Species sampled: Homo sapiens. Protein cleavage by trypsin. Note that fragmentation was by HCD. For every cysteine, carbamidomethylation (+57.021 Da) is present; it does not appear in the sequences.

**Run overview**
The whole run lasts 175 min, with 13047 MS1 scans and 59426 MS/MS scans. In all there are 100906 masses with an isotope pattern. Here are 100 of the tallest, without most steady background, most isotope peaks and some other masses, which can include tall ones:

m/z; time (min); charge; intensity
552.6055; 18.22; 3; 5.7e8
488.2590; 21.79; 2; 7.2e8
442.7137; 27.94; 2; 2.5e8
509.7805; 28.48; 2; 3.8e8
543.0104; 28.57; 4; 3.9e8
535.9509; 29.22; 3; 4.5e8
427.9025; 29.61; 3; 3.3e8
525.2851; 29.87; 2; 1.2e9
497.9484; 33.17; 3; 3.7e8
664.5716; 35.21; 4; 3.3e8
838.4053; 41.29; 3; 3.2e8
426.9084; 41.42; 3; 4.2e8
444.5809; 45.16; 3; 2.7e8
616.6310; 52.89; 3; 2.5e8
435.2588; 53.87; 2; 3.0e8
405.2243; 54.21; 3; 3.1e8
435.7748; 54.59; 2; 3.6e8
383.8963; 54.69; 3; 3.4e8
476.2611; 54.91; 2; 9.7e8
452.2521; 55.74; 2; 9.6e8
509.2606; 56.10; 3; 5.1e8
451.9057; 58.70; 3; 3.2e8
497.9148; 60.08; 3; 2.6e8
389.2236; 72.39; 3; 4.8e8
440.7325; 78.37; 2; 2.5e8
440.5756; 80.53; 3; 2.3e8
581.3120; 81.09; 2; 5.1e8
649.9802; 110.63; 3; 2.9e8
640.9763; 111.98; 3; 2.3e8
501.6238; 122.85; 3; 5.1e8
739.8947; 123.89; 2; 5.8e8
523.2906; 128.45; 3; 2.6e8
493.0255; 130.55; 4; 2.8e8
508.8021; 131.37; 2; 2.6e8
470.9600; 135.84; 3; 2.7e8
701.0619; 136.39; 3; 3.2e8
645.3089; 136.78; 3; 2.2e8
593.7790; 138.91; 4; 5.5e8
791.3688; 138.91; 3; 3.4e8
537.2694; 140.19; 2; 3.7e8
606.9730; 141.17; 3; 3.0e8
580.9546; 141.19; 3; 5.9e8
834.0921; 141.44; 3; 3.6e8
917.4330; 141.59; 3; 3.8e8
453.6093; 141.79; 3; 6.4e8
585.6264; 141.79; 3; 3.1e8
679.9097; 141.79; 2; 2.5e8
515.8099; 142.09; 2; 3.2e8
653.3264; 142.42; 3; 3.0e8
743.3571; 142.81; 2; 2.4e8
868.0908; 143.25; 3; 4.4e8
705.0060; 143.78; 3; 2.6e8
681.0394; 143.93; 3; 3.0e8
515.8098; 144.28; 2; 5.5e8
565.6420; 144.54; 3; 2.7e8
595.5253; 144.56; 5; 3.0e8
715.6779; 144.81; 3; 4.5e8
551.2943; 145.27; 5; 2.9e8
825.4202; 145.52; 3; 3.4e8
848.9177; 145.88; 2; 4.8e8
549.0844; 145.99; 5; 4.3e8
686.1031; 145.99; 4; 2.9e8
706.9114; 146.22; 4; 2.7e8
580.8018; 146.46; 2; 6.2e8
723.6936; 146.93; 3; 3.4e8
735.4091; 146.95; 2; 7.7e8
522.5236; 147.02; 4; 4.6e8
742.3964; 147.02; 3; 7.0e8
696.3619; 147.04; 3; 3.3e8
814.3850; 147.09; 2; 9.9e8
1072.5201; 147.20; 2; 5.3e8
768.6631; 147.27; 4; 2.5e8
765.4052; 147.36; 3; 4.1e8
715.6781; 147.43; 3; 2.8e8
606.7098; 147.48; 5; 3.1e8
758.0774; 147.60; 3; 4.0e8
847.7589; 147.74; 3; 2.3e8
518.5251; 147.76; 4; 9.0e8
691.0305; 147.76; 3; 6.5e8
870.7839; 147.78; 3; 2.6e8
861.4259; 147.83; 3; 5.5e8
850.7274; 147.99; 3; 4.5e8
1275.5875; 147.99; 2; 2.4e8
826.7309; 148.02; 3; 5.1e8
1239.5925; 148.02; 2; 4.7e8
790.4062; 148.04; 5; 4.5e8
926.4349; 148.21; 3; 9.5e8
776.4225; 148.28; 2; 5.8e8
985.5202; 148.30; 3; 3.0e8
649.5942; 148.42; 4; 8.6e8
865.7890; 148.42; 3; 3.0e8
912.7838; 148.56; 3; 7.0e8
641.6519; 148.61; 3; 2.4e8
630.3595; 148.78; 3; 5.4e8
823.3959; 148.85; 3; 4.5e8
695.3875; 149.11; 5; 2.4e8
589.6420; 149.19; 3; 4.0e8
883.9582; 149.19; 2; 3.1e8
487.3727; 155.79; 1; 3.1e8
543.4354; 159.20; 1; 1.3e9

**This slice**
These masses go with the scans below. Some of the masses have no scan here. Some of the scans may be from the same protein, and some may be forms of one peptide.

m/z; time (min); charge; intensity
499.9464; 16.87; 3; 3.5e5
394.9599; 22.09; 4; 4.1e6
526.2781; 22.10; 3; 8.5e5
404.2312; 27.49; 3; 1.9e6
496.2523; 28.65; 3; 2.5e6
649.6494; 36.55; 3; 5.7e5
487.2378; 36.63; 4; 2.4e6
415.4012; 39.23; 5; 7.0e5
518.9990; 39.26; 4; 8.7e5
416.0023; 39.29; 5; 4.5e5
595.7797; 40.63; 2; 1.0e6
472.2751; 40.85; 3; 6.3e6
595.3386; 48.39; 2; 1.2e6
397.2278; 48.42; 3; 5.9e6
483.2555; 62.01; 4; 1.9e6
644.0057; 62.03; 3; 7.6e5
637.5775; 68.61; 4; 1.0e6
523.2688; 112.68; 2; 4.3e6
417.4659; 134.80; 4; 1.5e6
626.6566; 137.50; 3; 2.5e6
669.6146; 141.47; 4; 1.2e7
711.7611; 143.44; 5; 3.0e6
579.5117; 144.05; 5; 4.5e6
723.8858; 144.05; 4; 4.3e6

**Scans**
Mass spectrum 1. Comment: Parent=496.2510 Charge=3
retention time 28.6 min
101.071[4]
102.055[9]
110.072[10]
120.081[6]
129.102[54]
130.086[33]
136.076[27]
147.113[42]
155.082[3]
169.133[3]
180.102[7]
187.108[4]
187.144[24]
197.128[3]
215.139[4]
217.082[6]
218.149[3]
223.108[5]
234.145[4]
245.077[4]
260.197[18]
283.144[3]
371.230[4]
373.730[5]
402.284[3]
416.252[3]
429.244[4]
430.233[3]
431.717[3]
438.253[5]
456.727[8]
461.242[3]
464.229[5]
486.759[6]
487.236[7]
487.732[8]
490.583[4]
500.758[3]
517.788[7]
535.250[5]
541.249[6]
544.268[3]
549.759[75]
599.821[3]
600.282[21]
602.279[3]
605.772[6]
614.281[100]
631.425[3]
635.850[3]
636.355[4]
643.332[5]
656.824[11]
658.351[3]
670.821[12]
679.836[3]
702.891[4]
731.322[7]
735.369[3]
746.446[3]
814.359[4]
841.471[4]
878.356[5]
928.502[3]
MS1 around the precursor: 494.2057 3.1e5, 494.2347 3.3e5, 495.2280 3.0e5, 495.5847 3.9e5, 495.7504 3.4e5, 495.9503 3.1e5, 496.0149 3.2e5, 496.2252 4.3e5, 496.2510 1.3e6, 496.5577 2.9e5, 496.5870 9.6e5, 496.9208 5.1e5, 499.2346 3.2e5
Explained peaks: [(147.113, "y1"), (260.197, "y2"), (500.758, "y9++"), (544.268, "b5"), (456.727, "b8++"), (549.759, "b10++"), (614.281, "b11++"), (670.821, "b12++"), (129.102, "y1-H2O"), (130.086, "y1-NH3"), (371.230, "y3-H2O"), (600.282, "y11-H2O++"), (656.824, "y12-H2O++"), (541.249, "b10-NH3++"), (605.772, "b11-NH3++"), (155.082, "int. GP"), (217.082, "int. DE-CO"), (245.077, "int. DE"), (102.055, "E immonium")]
Rank 1: RLGCGPRDADEIK (very strong, 99%)

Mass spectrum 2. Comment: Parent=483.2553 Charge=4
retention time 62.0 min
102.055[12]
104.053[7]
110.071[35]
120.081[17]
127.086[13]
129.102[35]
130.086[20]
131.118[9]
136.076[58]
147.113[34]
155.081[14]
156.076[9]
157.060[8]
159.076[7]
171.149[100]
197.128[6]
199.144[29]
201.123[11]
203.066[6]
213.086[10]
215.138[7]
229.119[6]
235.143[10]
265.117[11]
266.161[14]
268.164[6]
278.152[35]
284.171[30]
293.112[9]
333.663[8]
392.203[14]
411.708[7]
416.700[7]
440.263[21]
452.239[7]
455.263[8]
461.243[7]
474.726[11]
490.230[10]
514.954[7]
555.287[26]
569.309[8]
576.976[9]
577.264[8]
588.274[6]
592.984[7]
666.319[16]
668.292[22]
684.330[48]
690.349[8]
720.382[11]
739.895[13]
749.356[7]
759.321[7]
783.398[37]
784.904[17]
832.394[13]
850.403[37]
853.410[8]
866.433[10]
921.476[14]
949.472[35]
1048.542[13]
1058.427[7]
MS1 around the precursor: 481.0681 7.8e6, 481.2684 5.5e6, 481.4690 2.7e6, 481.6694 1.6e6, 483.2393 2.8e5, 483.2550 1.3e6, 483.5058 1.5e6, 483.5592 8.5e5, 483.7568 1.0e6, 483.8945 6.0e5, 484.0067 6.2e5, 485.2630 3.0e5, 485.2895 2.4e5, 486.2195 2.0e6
Explained peaks: [(147.113, "y1"), (284.171, "y2"), (440.263, "y4"), (555.287, "y5"), (684.330, "y6"), (783.398, "y7"), (392.203, "y7++"), (720.382, "y14++"), (784.904, "y15++"), (866.433, "y16++"), (199.144, "b2"), (1048.542, "b10"), (129.102, "y1-H2O"), (130.086, "y1-NH3"), (266.161, "y2-H2O"), (666.319, "y6-H2O"), (333.663, "y6-H2O++"), (171.149, "a2"), (159.076, "int. GT"), (201.123, "int. TV"), (229.119, "int. EV"), (265.117, "int. YE-CO"), (293.112, "int. YE"), (102.055, "E immonium"), (110.071, "H immonium"), (136.076, "Y immonium")]
Rank 1: VVYEVRSGGTVVEN(+0.98)GVHK (very strong, 99%)

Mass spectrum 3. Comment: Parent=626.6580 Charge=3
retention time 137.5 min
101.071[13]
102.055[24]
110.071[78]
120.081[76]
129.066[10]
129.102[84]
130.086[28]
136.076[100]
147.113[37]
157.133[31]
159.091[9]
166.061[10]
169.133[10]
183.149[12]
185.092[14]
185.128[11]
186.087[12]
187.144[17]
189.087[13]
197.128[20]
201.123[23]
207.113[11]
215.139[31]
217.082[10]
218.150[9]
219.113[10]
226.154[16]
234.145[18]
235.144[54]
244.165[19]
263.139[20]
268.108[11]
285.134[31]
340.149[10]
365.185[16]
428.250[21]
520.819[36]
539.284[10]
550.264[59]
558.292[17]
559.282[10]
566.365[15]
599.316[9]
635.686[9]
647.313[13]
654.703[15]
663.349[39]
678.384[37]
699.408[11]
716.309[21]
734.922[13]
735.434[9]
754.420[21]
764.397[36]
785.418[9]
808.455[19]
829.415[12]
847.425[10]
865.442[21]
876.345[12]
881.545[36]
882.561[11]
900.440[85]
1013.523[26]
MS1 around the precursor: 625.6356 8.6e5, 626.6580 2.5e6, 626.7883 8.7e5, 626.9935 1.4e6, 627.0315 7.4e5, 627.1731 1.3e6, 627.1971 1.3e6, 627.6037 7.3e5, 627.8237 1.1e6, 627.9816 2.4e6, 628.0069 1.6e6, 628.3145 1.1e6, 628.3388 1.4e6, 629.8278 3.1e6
Explained peaks: [(147.113, "y1"), (234.145, "y2"), (365.185, "y3"), (550.264, "y5"), (663.349, "y6"), (764.397, "y7"), (865.442, "y8"), (847.425, "y15++"), (185.128, "b2"), (785.418, "b7"), (900.440, "b8"), (1013.523, "b9"), (129.102, "y1-H2O"), (130.086, "y1-NH3"), (157.133, "a2"), (244.165, "a3"), (101.071, "Q immonium"), (102.055, "E immonium")]
Rank 1: AISRLDEDLTTLGQMSK (very strong, 99%)

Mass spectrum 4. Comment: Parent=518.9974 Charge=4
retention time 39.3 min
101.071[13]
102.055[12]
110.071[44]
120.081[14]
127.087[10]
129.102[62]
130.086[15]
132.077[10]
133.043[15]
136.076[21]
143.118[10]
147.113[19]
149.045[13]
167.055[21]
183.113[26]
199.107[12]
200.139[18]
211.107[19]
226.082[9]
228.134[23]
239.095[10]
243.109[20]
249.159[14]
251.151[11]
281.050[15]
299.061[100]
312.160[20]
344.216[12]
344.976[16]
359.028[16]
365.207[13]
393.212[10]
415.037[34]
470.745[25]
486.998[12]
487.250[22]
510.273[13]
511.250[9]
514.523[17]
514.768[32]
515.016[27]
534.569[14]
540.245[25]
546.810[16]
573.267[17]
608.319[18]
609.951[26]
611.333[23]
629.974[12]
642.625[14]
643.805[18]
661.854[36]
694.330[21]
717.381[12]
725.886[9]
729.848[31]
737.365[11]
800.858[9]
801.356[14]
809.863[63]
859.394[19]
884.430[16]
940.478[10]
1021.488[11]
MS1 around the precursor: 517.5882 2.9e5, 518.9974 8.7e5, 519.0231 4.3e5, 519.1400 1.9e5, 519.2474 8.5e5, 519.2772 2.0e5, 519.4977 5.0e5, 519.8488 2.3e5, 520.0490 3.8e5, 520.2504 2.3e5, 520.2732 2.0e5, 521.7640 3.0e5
Explained peaks: [(147.113, "y1"), (608.319, "y5"), (737.365, "y6"), (884.430, "y7"), (1021.488, "y8"), (511.250, "y8++"), (643.805, "y10++"), (694.330, "y11++"), (729.848, "y12++"), (809.863, "y13++"), (540.245, "y13+++"), (859.394, "y14++"), (573.267, "y14+++"), (228.134, "b2"), (129.102, "y1-H2O"), (130.086, "y1-NH3"), (800.858, "y13-H2O++"), (801.356, "y13-NH3++"), (211.107, "b2-NH3"), (200.139, "a2"), (101.071, "Q immonium"), (102.055, "E immonium"), (110.071, "H immonium"), (120.081, "F immonium"), (133.043, "C(cam) immonium")]
Rank 1: LNQVCATHQHFESRMSK (very strong, 99%)

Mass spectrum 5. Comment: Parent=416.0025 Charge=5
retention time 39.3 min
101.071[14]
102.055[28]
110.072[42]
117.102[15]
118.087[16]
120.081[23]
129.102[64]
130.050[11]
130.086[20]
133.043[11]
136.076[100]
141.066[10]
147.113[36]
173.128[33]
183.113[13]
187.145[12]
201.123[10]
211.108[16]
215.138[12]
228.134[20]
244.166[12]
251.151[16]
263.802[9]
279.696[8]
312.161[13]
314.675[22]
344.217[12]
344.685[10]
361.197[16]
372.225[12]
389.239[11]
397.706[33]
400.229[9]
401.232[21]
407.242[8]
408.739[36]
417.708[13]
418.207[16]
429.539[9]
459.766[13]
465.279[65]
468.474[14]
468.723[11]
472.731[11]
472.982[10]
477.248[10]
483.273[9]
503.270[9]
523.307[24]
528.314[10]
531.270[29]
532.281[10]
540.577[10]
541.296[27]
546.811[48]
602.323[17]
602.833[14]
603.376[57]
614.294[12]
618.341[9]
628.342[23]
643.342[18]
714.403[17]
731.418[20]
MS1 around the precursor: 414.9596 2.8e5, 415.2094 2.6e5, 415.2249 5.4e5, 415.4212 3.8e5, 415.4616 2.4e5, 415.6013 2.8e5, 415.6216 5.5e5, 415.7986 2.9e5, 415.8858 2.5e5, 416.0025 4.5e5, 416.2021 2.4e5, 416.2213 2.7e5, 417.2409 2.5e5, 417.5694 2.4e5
Explained peaks: [(147.113, "y1"), (429.539, "y10+++"), (228.134, "b2"), (129.102, "y1-H2O"), (130.086, "y1-NH3"), (503.270, "y4-H2O"), (211.108, "b2-NH3"), (101.071, "Q immonium"), (102.055, "E immonium"), (110.072, "H immonium"), (120.081, "F immonium"), (133.043, "C(cam) immonium")]
Rank 1: LNQVCATHQHFESRMSK with an M+3 precursor (weak, 45%); else other (weak, 55%)

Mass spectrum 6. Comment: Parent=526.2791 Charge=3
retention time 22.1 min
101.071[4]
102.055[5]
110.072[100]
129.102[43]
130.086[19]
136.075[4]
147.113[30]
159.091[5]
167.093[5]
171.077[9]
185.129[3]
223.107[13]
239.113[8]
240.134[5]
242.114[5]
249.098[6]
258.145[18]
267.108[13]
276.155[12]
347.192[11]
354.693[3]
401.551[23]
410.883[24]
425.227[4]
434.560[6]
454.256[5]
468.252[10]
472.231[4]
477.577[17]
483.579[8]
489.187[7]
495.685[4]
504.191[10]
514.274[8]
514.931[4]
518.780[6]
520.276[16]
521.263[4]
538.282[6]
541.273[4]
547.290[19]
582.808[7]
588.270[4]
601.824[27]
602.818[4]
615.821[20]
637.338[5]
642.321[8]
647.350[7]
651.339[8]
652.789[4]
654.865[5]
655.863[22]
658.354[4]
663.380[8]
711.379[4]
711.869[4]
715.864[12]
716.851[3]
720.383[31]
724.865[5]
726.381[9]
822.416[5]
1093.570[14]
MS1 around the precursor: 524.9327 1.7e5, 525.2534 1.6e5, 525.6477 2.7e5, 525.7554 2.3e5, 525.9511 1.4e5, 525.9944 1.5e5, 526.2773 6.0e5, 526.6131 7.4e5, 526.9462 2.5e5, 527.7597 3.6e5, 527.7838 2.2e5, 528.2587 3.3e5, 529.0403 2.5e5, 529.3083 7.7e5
Explained peaks: [(147.113, "y1"), (276.155, "y2"), (347.192, "y3"), (541.273, "y5"), (642.321, "y6"), (521.263, "y10++"), (655.863, "y12++"), (720.383, "y13++"), (267.108, "b2"), (637.338, "b5"), (354.693, "b6++"), (822.416, "b7"), (468.252, "b8++"), (518.780, "b9++"), (1093.570, "b10"), (547.290, "b10++"), (615.821, "b11++"), (651.339, "b12++"), (715.864, "b13++"), (129.102, "y1-H2O"), (130.086, "y1-NH3"), (258.145, "y2-H2O"), (647.350, "y12-NH3++"), (711.379, "y13-H2O++"), (711.869, "y13-NH3++"), (249.098, "b2-H2O"), (538.282, "b10-H2O++"), (239.113, "a2"), (520.276, "prec-H2O+++"), (102.055, "E immonium"), (110.072, "H immonium")]
Rank 1: HELRTANLTGHAEK (very strong, 99%)

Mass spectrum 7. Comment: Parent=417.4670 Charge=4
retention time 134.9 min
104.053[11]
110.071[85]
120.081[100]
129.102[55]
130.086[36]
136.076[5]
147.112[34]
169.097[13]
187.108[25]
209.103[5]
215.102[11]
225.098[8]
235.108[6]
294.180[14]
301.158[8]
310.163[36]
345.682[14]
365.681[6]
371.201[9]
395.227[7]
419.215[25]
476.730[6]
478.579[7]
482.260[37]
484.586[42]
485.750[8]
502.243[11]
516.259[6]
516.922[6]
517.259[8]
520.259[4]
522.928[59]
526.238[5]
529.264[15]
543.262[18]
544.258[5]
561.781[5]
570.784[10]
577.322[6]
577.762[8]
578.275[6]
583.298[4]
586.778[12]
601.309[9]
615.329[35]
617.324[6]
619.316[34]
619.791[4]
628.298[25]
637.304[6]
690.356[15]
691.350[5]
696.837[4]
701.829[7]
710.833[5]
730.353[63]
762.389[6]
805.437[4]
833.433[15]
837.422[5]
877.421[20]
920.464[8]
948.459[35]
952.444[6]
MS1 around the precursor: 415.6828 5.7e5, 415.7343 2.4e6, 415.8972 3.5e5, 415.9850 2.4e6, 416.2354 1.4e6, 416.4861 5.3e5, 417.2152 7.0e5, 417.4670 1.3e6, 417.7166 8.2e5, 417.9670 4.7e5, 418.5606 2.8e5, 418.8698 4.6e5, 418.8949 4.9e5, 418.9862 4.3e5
Explained peaks: [(147.112, "y1"), (294.180, "y2"), (395.227, "y3"), (482.260, "y4"), (619.316, "y5"), (310.163, "y5++"), (690.356, "y6"), (345.682, "y6++"), (837.422, "y7"), (419.215, "y7++"), (952.444, "y8"), (476.730, "y8++"), (484.586, "y12+++"), (522.928, "y13+++"), (215.102, "b2"), (601.309, "b5"), (301.158, "b5++"), (129.102, "y1-H2O"), (130.086, "y1-NH3"), (583.298, "b5-H2O"), (187.108, "a2"), (209.103, "int. AH"), (225.098, "int. HS"), (371.201, "int. DVR"), (502.243, "int. DVRM"), (516.259, "int. RMID"), (104.053, "M immonium"), (110.071, "H immonium"), (120.081, "F immonium"), (517.259, "int. RMID M+1")]
Rank 1: VDVRMIDFAHSTFK with an M+1 precursor (very strong, 99%)

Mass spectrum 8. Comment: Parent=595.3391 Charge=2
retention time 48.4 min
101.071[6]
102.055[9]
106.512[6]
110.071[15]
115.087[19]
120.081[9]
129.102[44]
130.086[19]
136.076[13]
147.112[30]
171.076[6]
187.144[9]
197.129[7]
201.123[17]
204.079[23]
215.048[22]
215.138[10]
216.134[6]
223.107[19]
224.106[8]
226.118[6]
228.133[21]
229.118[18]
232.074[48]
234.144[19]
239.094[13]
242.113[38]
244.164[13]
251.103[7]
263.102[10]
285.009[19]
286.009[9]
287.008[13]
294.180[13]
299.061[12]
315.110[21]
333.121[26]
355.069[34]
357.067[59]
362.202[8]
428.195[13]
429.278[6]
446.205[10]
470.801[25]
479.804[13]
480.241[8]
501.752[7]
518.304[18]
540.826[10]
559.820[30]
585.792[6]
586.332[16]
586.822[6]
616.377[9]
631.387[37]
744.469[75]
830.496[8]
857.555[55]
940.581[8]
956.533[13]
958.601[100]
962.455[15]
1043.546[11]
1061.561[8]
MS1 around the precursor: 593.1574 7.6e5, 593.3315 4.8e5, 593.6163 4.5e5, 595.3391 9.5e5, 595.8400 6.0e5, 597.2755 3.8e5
Explained peaks: [(147.112, "y1"), (234.144, "y2"), (362.202, "y4"), (518.304, "y5"), (631.387, "y6"), (744.469, "y7"), (857.555, "y8"), (429.278, "y8++"), (958.601, "y9"), (479.804, "y9++"), (559.820, "y10++"), (232.074, "b2"), (333.121, "b3"), (446.205, "b4"), (956.533, "b9"), (129.102, "y1-H2O"), (130.086, "y1-NH3"), (216.134, "y2-H2O"), (470.801, "y9-H2O++"), (315.110, "b3-H2O"), (428.195, "b4-H2O"), (204.079, "a2"), (586.332, "prec-H2O++"), (586.822, "prec-NH3++"), (187.144, "int. TI-CO"), (197.129, "int. TI-H2O"), (215.138, "int. TI")]
Rank 1: ACTILLRGASK (very strong, 99%)

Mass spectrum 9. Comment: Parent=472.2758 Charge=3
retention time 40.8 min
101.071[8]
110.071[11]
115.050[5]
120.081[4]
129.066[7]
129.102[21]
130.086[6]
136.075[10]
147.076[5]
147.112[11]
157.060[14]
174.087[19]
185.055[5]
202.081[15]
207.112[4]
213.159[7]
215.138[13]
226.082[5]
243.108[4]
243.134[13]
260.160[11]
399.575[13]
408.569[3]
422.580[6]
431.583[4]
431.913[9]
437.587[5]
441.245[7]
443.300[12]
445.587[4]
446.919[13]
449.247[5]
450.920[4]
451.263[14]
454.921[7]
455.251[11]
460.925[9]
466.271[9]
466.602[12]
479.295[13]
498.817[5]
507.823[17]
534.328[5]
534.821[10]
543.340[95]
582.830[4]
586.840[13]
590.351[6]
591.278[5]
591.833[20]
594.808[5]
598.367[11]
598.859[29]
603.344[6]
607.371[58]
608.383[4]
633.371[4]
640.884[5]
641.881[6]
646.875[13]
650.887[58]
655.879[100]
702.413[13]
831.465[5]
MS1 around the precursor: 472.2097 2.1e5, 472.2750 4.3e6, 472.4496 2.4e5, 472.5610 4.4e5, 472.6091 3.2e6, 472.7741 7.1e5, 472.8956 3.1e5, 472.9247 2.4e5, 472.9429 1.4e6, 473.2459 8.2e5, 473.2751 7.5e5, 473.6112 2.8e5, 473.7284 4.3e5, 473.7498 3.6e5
Explained peaks: [(147.112, "y1"), (443.300, "y7++"), (507.823, "y8++"), (543.340, "y9++"), (607.371, "y10++"), (650.887, "y11++"), (202.081, "b2"), (129.102, "y1-H2O"), (130.086, "y1-NH3"), (498.817, "y8-H2O++"), (598.367, "y10-H2O++"), (598.859, "y10-NH3++"), (641.881, "y11-H2O++"), (185.055, "b2-NH3"), (174.087, "a2"), (466.271, "prec-H2O+++"), (466.602, "prec-NH3+++"), (215.138, "int. EI-CO"), (243.134, "int. EI"), (101.071, "Q immonium")]
Rank 1: NSQAEISRRILK (very strong, 99%)

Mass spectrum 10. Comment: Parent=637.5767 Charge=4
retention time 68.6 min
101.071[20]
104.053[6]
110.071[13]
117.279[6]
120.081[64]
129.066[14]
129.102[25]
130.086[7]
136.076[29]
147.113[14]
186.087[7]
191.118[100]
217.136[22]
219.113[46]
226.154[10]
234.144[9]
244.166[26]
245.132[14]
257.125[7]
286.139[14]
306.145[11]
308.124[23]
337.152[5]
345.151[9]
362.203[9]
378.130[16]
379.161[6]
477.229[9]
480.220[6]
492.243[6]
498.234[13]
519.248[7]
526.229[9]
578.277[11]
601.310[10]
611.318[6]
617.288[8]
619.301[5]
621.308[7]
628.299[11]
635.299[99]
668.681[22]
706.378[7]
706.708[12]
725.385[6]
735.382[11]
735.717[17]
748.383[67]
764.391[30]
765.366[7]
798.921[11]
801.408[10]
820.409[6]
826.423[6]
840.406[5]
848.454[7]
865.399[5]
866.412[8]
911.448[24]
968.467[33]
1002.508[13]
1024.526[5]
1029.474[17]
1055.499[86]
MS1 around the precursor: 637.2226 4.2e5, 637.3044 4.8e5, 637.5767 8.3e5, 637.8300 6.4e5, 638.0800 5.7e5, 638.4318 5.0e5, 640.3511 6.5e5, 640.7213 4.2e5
Explained peaks: [(147.113, "y1"), (244.166, "y2"), (191.118, "y3++"), (725.385, "y7"), (840.406, "y8"), (911.448, "y9"), (1024.526, "y10"), (798.921, "y15++"), (848.454, "y16++"), (1002.508, "y20++"), (668.681, "y20+++"), (706.378, "y21+++"), (735.382, "y22+++"), (764.391, "y23+++"), (129.066, "b2"), (257.125, "b3"), (129.102, "y1-H2O"), (130.086, "y1-NH3"), (226.154, "y2-H2O"), (101.071, "a2"), (110.071, "H immonium"), (706.708, "y21+++ M+1"), (735.717, "y22+++ M+1")]
Rank 1: AGQSSLGGGHVSERTVIADGSLSHPK (very strong, 99%)

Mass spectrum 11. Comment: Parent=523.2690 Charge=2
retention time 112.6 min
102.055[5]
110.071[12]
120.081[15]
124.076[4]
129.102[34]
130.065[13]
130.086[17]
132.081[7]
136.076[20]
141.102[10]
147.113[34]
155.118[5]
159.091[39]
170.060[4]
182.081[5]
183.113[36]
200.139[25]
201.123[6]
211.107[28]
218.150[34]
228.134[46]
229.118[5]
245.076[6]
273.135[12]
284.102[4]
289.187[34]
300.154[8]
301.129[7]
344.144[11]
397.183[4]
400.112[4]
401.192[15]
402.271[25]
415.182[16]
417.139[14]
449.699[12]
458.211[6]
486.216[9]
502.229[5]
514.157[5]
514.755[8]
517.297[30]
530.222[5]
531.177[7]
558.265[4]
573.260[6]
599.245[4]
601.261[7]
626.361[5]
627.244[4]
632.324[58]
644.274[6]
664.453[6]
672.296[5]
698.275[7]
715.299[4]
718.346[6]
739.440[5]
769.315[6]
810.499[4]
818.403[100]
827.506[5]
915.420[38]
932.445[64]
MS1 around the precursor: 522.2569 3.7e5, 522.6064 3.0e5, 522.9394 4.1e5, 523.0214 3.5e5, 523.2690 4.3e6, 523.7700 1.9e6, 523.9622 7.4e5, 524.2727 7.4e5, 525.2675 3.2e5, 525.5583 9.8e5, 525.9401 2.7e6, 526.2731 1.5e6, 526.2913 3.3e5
Explained peaks: [(147.113, "y1"), (218.150, "y2"), (289.187, "y3"), (402.271, "y4"), (517.297, "y5"), (632.324, "y6"), (818.403, "y7"), (932.445, "y8"), (228.134, "b2"), (129.102, "y1-H2O"), (130.086, "y1-NH3"), (201.123, "y2-NH3"), (401.192, "y7-NH3++"), (915.420, "y8-NH3"), (458.211, "y8-NH3++"), (211.107, "b2-NH3"), (397.183, "b3-NH3"), (627.244, "b5-NH3"), (200.139, "a2"), (514.755, "prec-NH3++"), (229.118, "int. DL"), (273.135, "int. NW-CO"), (300.154, "int. DLA"), (301.129, "int. NW"), (344.144, "int. DDL"), (415.182, "int. DDLA"), (417.139, "int. WDD"), (530.222, "int. WDDL"), (159.091, "W immonium")]
Rank 1: INWDDLAAK (very strong, 99%)

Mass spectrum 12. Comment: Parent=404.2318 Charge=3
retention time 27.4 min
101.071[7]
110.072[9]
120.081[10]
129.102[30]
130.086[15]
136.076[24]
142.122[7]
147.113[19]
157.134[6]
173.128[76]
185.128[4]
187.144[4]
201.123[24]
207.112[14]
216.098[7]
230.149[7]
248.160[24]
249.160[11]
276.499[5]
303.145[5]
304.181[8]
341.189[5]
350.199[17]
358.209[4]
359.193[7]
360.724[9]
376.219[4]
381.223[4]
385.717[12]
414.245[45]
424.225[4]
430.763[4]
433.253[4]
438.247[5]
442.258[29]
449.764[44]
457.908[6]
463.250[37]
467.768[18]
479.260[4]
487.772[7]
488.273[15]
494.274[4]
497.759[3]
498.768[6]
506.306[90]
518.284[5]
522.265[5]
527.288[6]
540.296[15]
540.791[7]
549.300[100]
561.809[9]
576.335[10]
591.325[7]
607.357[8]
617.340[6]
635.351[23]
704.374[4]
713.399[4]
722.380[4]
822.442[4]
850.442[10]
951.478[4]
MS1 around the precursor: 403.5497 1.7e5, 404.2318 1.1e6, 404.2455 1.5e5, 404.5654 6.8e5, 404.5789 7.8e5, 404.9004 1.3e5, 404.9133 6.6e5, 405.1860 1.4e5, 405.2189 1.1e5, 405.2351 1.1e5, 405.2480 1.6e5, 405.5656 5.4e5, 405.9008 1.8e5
Explained peaks: [(147.113, "y1"), (248.160, "y2"), (376.219, "y3"), (463.250, "y4"), (576.335, "y5"), (467.768, "y8++"), (549.300, "y9++"), (433.253, "b3"), (635.351, "b5"), (129.102, "y1-H2O"), (130.086, "y1-NH3"), (230.149, "y2-H2O"), (358.209, "y3-H2O"), (359.193, "y3-NH3"), (540.296, "y9-H2O++"), (540.791, "y9-NH3++"), (617.340, "b5-H2O"), (249.160, "a2"), (607.357, "a5"), (522.265, "int. YRTT"), (101.071, "Q immonium"), (136.076, "Y immonium")]
Rank 1: LYRTTLSQTK (very strong, 99%)

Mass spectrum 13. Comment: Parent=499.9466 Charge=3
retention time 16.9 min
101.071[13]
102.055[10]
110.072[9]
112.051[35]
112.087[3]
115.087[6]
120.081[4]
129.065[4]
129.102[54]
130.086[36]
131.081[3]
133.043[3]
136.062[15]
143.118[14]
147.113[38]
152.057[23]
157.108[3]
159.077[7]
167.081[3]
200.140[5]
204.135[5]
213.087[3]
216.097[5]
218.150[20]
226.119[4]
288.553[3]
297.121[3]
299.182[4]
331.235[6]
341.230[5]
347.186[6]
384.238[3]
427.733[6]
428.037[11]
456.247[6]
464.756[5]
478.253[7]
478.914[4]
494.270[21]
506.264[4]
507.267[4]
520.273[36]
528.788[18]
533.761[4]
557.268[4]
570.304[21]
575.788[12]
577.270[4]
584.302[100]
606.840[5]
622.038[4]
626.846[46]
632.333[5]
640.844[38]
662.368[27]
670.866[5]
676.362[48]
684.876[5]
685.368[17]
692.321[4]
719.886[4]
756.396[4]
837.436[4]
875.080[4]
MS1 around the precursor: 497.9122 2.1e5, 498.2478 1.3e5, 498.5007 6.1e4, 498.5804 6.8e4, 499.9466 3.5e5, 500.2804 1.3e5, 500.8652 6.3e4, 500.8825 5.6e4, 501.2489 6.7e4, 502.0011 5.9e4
Explained peaks: [(147.113, "y1"), (218.150, "y2"), (331.235, "y3"), (384.238, "b3"), (299.182, "b5++"), (427.733, "b7++"), (456.247, "b8++"), (520.273, "b9++"), (584.302, "b10++"), (640.844, "b11++"), (676.362, "b12++"), (129.102, "y1-H2O"), (130.086, "y1-NH3"), (200.140, "y2-H2O"), (837.436, "b7-NH3"), (575.788, "b10-NH3++"), (632.333, "b11-NH3++"), (494.270, "prec-NH3+++"), (101.071, "Q immonium"), (102.055, "E immonium"), (112.087, "R-NH3 immonium")]
Rank 1: RQVGREQGQQLAK (very strong, 99%)

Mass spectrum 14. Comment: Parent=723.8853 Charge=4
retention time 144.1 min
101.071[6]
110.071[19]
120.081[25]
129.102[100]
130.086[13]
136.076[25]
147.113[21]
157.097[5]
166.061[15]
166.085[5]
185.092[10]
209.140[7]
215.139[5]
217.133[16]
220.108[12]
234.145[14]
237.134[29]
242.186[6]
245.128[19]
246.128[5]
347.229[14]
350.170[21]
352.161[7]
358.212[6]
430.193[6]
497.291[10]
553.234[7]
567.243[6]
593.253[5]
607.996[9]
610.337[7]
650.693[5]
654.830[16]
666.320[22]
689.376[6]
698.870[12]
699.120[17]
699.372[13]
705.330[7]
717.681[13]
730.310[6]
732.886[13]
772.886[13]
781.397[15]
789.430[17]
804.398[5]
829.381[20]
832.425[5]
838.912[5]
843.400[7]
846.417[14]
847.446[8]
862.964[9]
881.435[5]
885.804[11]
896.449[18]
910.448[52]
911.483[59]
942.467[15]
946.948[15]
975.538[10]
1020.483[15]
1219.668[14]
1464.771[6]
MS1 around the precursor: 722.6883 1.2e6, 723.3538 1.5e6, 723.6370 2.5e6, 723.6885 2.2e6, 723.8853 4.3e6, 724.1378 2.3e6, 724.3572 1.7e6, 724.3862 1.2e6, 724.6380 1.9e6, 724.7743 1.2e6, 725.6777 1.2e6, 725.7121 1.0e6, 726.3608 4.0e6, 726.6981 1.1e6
Explained peaks: [(147.113, "y1"), (234.145, "y2"), (347.229, "y3"), (497.291, "y8++"), (1219.668, "y10"), (610.337, "y10++"), (689.376, "y12++"), (1464.771, "y13"), (732.886, "y13++"), (789.430, "y14++"), (862.964, "y15++"), (911.483, "y16++"), (607.996, "y16+++"), (975.538, "y17++"), (650.693, "y17+++"), (885.804, "y23+++"), (698.870, "y24++++"), (237.134, "b2"), (352.161, "b3"), (553.234, "b5"), (666.320, "b6"), (829.381, "b7"), (942.467, "b8"), (129.102, "y1-H2O"), (130.086, "y1-NH3"), (209.140, "a2"), (217.133, "int. PF-CO"), (242.186, "int. IK"), (245.128, "int. PF"), (358.212, "int. PFL"), (430.193, "int. DSNI"), (110.071, "H immonium"), (120.081, "F immonium"), (136.076, "Y immonium"), (699.120, "y24++++ M+1"), (699.372, "y24++++ M+2")]
Rank 1: VHDSNIYIKPFLSSAPEVRIYDLSK with an M+1 precursor (very strong, 99%)

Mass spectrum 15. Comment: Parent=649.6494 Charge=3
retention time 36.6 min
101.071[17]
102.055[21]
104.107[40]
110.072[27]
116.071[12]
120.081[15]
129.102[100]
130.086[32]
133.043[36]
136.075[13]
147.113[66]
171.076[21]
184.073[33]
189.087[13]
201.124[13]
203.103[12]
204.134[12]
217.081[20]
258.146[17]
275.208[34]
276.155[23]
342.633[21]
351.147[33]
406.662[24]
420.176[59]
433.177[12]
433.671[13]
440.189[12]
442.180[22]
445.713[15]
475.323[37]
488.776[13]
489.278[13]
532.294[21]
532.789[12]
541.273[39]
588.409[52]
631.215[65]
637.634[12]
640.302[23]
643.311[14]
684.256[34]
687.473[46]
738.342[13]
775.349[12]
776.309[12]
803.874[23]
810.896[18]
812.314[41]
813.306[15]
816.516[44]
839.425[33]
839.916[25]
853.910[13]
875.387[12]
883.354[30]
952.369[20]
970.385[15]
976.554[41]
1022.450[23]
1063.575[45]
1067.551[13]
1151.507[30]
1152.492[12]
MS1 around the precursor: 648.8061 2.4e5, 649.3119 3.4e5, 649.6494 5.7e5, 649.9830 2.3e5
Explained peaks: [(147.113, "y1"), (275.208, "y2"), (475.323, "y4"), (588.409, "y5"), (687.473, "y6"), (816.516, "y7"), (976.554, "y8"), (488.776, "y8++"), (1063.575, "y9"), (532.294, "y9++"), (810.896, "y14++"), (189.087, "b2"), (440.189, "b4"), (684.256, "b6"), (342.633, "b6++"), (812.314, "b7"), (406.662, "b7++"), (883.354, "b8"), (442.180, "b8++"), (970.385, "b9"), (129.102, "y1-H2O"), (130.086, "y1-NH3"), (171.076, "b2-H2O"), (433.177, "b8-H2O++"), (433.671, "b8-NH3++"), (952.369, "b9-H2O"), (643.311, "prec-H2O+++"), (201.124, "int. TV"), (101.071, "Q immonium"), (102.055, "E immonium"), (110.072, "H immonium"), (133.043, "C(cam) immonium"), (489.278, "y8++ M+1")]
Rank 1: STHNEDQASCEVLTVKK with an M+1 precursor (very strong, 99%)

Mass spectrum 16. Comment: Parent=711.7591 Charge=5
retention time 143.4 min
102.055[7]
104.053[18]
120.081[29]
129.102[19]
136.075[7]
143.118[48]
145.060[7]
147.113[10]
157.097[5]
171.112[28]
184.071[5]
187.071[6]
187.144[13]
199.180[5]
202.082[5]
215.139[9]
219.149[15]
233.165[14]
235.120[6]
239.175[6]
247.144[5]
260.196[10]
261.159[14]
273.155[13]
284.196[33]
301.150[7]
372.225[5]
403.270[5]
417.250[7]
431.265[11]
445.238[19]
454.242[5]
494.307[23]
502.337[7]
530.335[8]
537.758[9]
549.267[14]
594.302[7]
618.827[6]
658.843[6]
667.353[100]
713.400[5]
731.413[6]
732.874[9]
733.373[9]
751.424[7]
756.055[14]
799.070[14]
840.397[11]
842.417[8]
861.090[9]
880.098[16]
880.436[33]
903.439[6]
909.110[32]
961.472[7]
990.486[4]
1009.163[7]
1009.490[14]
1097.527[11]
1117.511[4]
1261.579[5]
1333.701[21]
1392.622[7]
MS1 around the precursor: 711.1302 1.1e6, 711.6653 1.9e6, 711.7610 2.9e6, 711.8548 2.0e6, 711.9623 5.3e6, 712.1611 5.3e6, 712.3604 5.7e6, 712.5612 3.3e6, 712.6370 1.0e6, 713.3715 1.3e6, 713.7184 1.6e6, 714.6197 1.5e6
Explained peaks: [(147.113, "y1"), (260.196, "y2"), (494.307, "y4"), (751.424, "y6"), (618.827, "y11++"), (1333.701, "y12"), (667.353, "y12++"), (445.238, "y12+++"), (732.874, "y13++"), (756.055, "y21+++"), (799.070, "y22+++"), (861.090, "y24+++"), (880.098, "y25+++"), (909.110, "y26+++"), (1009.163, "y30+++"), (171.112, "b2"), (284.196, "b3"), (431.265, "b4"), (530.335, "b5"), (731.413, "b8"), (129.102, "y1-H2O"), (658.843, "y12-NH3++"), (713.400, "b8-H2O"), (143.118, "a2"), (403.270, "a4"), (502.337, "a5"), (145.060, "int. GS"), (157.097, "int. VG"), (184.071, "int. GSG-H2O"), (187.071, "int. GE"), (202.082, "int. GSG"), (219.149, "int. FV-CO"), (233.165, "int. LF-CO"), (235.120, "int. PH"), (247.144, "int. FV"), (261.159, "int. LF"), (301.150, "int. VGSG"), (417.250, "int. LFVG"), (454.242, "int. PGGNK"), (102.055, "E immonium"), (104.053, "M immonium"), (120.081, "F immonium"), (136.075, "Y immonium"), (733.373, "y13++ M+1"), (880.436, "y25+++ M+1"), (1009.490, "y30+++ M+1")]
Rank 1: GILFVGSGVSGGEEGARYGPSLMPGGNKEAWPHIK (very strong, 99%)

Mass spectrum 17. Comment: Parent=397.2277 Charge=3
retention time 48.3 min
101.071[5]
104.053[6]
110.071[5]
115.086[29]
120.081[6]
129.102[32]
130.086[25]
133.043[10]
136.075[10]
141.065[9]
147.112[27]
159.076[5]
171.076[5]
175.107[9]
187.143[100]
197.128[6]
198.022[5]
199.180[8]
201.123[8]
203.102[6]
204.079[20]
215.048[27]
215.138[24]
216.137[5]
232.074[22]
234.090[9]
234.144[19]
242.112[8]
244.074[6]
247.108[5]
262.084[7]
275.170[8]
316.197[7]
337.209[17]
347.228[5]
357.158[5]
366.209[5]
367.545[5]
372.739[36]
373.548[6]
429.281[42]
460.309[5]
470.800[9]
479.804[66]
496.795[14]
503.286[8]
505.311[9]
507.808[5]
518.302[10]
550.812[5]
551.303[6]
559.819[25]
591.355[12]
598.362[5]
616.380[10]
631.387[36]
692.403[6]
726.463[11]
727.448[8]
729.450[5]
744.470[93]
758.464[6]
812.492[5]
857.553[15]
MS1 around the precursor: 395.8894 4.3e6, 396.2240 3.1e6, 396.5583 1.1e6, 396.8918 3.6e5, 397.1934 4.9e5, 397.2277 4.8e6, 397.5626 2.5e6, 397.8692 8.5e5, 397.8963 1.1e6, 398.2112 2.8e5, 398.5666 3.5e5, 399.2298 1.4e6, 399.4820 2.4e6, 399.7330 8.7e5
Same neutral mass as scan 8, in a different charge state and at about the same time. The peaks in common include scan 8's y2, y5, y6, y7, y8, y8++, y9++ and y10++.
Explained peaks: [(147.112, "y1"), (234.144, "y2"), (518.302, "y5"), (631.387, "y6"), (316.197, "y6++"), (744.470, "y7"), (372.739, "y7++"), (857.553, "y8"), (429.281, "y8++"), (479.804, "y9++"), (559.819, "y10++"), (373.548, "y10+++"), (232.074, "b2"), (129.102, "y1-H2O"), (130.086, "y1-NH3"), (216.137, "y2-H2O"), (726.463, "y7-H2O"), (727.448, "y7-NH3"), (470.800, "y9-H2O++"), (550.812, "y10-H2O++"), (551.303, "y10-NH3++"), (204.079, "a2"), (141.065, "int. AS-H2O"), (159.076, "int. AS"), (187.143, "int. TI-CO"), (197.128, "int. TI-H2O"), (215.138, "int. TI"), (234.090, "int. CT-CO"), (244.074, "int. CT-H2O"), (262.084, "int. CT"), (133.043, "C(cam) immonium")]
Rank 1: ACTILLRGASK (very strong, 99%)

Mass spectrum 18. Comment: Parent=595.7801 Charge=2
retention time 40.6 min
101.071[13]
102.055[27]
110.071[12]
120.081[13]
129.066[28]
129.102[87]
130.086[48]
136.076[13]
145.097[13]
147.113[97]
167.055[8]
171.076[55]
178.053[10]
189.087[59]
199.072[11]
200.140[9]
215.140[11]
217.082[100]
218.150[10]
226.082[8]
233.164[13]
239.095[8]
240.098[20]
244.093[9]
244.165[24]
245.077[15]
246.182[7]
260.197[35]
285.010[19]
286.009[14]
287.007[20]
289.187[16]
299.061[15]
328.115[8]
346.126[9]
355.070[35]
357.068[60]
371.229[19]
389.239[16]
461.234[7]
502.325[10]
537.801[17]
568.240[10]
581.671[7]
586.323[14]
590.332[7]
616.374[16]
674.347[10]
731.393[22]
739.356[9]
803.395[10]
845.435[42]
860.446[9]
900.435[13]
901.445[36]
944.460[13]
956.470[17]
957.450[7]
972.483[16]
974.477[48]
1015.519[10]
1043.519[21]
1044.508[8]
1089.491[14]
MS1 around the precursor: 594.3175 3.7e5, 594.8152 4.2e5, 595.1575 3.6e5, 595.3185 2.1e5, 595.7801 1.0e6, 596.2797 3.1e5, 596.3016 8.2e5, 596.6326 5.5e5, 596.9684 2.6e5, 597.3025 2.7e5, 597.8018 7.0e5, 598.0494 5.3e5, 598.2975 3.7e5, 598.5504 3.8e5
Explained peaks: [(147.113, "y1"), (260.197, "y2"), (389.239, "y3"), (502.325, "y4"), (731.393, "y6"), (845.435, "y7"), (974.477, "y8"), (217.082, "b2"), (346.126, "b3"), (129.102, "y1-H2O"), (130.086, "y1-NH3"), (371.229, "y3-H2O"), (956.470, "y8-H2O"), (957.450, "y8-NH3"), (199.072, "b2-H2O"), (328.115, "b3-H2O"), (189.087, "a2"), (226.082, "int. EN-H2O"), (244.093, "int. EN"), (245.077, "int. DE"), (102.055, "E immonium")]
Rank 1: TDENDNLEIK (very strong, 99%)

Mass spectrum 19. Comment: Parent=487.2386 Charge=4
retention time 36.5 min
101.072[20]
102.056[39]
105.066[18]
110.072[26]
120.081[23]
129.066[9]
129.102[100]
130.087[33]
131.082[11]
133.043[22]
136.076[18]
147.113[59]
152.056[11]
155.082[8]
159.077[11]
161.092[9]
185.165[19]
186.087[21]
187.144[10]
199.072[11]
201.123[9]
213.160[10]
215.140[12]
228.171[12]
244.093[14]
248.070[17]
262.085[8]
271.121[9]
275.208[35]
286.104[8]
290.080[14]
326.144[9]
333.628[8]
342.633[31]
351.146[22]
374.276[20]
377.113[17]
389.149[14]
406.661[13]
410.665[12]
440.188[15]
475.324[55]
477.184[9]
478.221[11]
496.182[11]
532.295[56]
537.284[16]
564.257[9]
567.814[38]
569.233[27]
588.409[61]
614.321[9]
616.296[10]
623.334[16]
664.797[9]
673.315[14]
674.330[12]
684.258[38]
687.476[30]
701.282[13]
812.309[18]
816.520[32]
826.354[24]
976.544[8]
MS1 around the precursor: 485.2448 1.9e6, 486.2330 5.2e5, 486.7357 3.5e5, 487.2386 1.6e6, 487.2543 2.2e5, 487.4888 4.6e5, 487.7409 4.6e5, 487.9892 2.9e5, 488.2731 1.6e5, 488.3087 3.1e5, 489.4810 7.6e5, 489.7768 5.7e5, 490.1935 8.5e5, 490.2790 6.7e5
Explained peaks: [(147.113, "y1"), (275.208, "y2"), (374.276, "y3"), (475.324, "y4"), (588.409, "y5"), (687.476, "y6"), (816.520, "y7"), (976.544, "y8"), (532.295, "y9++"), (567.814, "y10++"), (326.144, "b3"), (440.188, "b4"), (569.233, "b5"), (684.258, "b6"), (342.633, "b6++"), (812.309, "b7"), (406.661, "b7++"), (129.102, "y1-H2O"), (130.087, "y1-NH3"), (623.334, "y11-NH3++"), (333.628, "b6-H2O++"), (477.184, "b9-NH3++"), (161.092, "a2"), (131.082, "int. AS-CO"), (159.077, "int. AS"), (185.165, "int. VL-CO"), (187.144, "int. LT-CO"), (201.123, "int. TV"), (213.160, "int. VL"), (215.140, "int. LT"), (228.171, "int. VK"), (244.093, "int. NE"), (248.070, "int. SC"), (262.085, "int. CE-CO"), (290.080, "int. CE"), (377.113, "int. SCE"), (389.149, "int. CEV"), (496.182, "int. HNED"), (101.072, "Q immonium"), (102.056, "E immonium"), (110.072, "H immonium"), (133.043, "C(cam) immonium")]
Rank 1: STHNEDQASCEVLTVKK (very strong, 99%)

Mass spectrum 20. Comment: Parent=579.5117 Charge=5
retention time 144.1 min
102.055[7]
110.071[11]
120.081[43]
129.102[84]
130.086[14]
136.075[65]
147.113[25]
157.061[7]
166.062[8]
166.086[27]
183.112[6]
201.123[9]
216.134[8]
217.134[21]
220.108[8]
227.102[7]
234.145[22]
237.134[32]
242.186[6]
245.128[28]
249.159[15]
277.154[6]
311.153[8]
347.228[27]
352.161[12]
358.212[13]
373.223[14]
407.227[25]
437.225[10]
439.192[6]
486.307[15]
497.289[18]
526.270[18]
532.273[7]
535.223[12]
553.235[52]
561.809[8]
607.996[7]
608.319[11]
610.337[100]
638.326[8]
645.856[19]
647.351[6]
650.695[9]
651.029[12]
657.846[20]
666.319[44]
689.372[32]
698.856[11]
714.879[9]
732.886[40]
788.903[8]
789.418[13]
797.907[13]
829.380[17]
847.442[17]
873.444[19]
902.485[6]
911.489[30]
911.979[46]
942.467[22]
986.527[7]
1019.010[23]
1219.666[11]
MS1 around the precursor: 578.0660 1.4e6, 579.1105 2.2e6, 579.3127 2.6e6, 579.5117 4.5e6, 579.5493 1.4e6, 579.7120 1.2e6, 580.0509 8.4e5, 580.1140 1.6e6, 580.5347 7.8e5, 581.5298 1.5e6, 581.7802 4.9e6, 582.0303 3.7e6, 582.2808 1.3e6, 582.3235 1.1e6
Explained peaks: [(147.113, "y1"), (234.145, "y2"), (347.228, "y3"), (497.289, "y8++"), (561.809, "y9++"), (1219.666, "y10"), (610.337, "y10++"), (407.227, "y10+++"), (645.856, "y11++"), (689.372, "y12++"), (732.886, "y13++"), (911.489, "y16++"), (607.996, "y16+++"), (650.695, "y17+++"), (237.134, "b2"), (352.161, "b3"), (439.192, "b4"), (553.235, "b5"), (666.319, "b6"), (829.380, "b7"), (942.467, "b8"), (657.846, "b11++"), (129.102, "y1-H2O"), (130.086, "y1-NH3"), (216.134, "y2-H2O"), (902.485, "y16-H2O++"), (535.223, "b5-H2O"), (638.326, "a6"), (183.112, "int. LS-H2O"), (201.123, "int. LS"), (217.134, "int. PF-CO"), (227.102, "int. PE"), (242.186, "int. IK"), (245.128, "int. PF"), (249.159, "int. IY-CO"), (277.154, "int. IY"), (358.212, "int. PFL"), (373.223, "int. KPF"), (486.307, "int. IKPF"), (532.273, "int. PFLSS"), (102.055, "E immonium"), (110.071, "H immonium"), (120.081, "F immonium"), (136.075, "Y immonium"), (651.029, "y17+++ M+1")]
Rank 1: VHDSNIYIKPFLSSAPEVRIYDLSK with an M+2 precursor (very strong, 99%)

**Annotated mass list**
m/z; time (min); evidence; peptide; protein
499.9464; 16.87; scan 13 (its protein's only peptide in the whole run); RQVGREQGQQLAK; RAB15 (rests on one peptide)
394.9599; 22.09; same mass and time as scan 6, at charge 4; HELRTANLTGHAEK; RPS6KA5
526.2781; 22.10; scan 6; HELRTANLTGHAEK; RPS6KA5
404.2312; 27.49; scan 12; LYRTTLSQTK; MYO1B
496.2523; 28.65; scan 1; RLGCGPRDADEIK; RPS6KA5
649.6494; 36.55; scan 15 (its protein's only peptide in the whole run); STHNEDQASCEVLTVKK with an M+1 precursor; PPM1H (rests on one peptide)
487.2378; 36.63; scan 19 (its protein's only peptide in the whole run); STHNEDQASCEVLTVKK; PPM1H (rests on one peptide)
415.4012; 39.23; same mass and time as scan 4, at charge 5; LNQVCATHQHFESRMSK; MYO1B
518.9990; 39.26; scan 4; LNQVCATHQHFESRMSK; MYO1B
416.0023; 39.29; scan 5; LNQVCATHQHFESRMSK with an M+3 precursor (only a guess); MYO1B, if the peptide is right
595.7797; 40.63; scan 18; TDENDNLEIK; RPS6KA5
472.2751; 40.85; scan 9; NSQAEISRRILK; RPS6KA5
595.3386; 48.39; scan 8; ACTILLRGASK; CCT3
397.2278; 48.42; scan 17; ACTILLRGASK; CCT3
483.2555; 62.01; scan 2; VVYEVRSGGTVVEN(+0.98)GVHK; PALM2AKAP2 (or a close relative)
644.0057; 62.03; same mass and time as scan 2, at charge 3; VVYEVRSGGTVVEN(+0.98)GVHK; PALM2AKAP2 (or a close relative)
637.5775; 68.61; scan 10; AGQSSLGGGHVSERTVIADGSLSHPK; PALM2AKAP2 (or a close relative)
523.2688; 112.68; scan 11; INWDDLAAK; RPS6KA5
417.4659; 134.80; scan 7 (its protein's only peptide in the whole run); VDVRMIDFAHSTFK with an M+1 precursor; IP6K1 (rests on one peptide)
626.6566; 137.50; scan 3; AISRLDEDLTTLGQMSK; ARHGEF17
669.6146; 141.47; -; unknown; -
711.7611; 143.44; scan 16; GILFVGSGVSGGEEGARYGPSLMPGGNKEAWPHIK; PGD
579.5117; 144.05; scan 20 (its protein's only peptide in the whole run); VHDSNIYIKPFLSSAPEVRIYDLSK with an M+2 precursor; PPM1H (rests on one peptide)
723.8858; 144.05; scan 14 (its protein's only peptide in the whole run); VHDSNIYIKPFLSSAPEVRIYDLSK with an M+1 precursor; PPM1H (rests on one peptide)

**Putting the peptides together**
- Scans 1, 6, 9, 11 and 18: 5 peptides of Ribosomal protein S6 kinase alpha-5 (RPS6KA5, O75582). These scans cover residues 30-43, 262-273, 301-313, 321-329 and 553-562 of its 802 residues.
- Scans 2 and 10: 2 peptides of Isoform 6 of PALM2-AKAP2 fusion protein (PALM2AKAP2, Q9Y2D5-8). These scans cover residues 210-227 and 240-265 of its 411 residues. Each could also come from a close relative.
- Scans 4 and 12: 2 peptides of Unconventional myosin-Ib (MYO1B, O43795). These scans cover residues 479-495 and 1077-1086 of its 1136 residues. Scan 5 may belong here too.
- Scans 14, 15, 19 and 20: 2 peptides of Protein phosphatase 1H (PPM1H, Q9ULR3). These scans cover residues 89-105 and 399-423 of its 514 residues.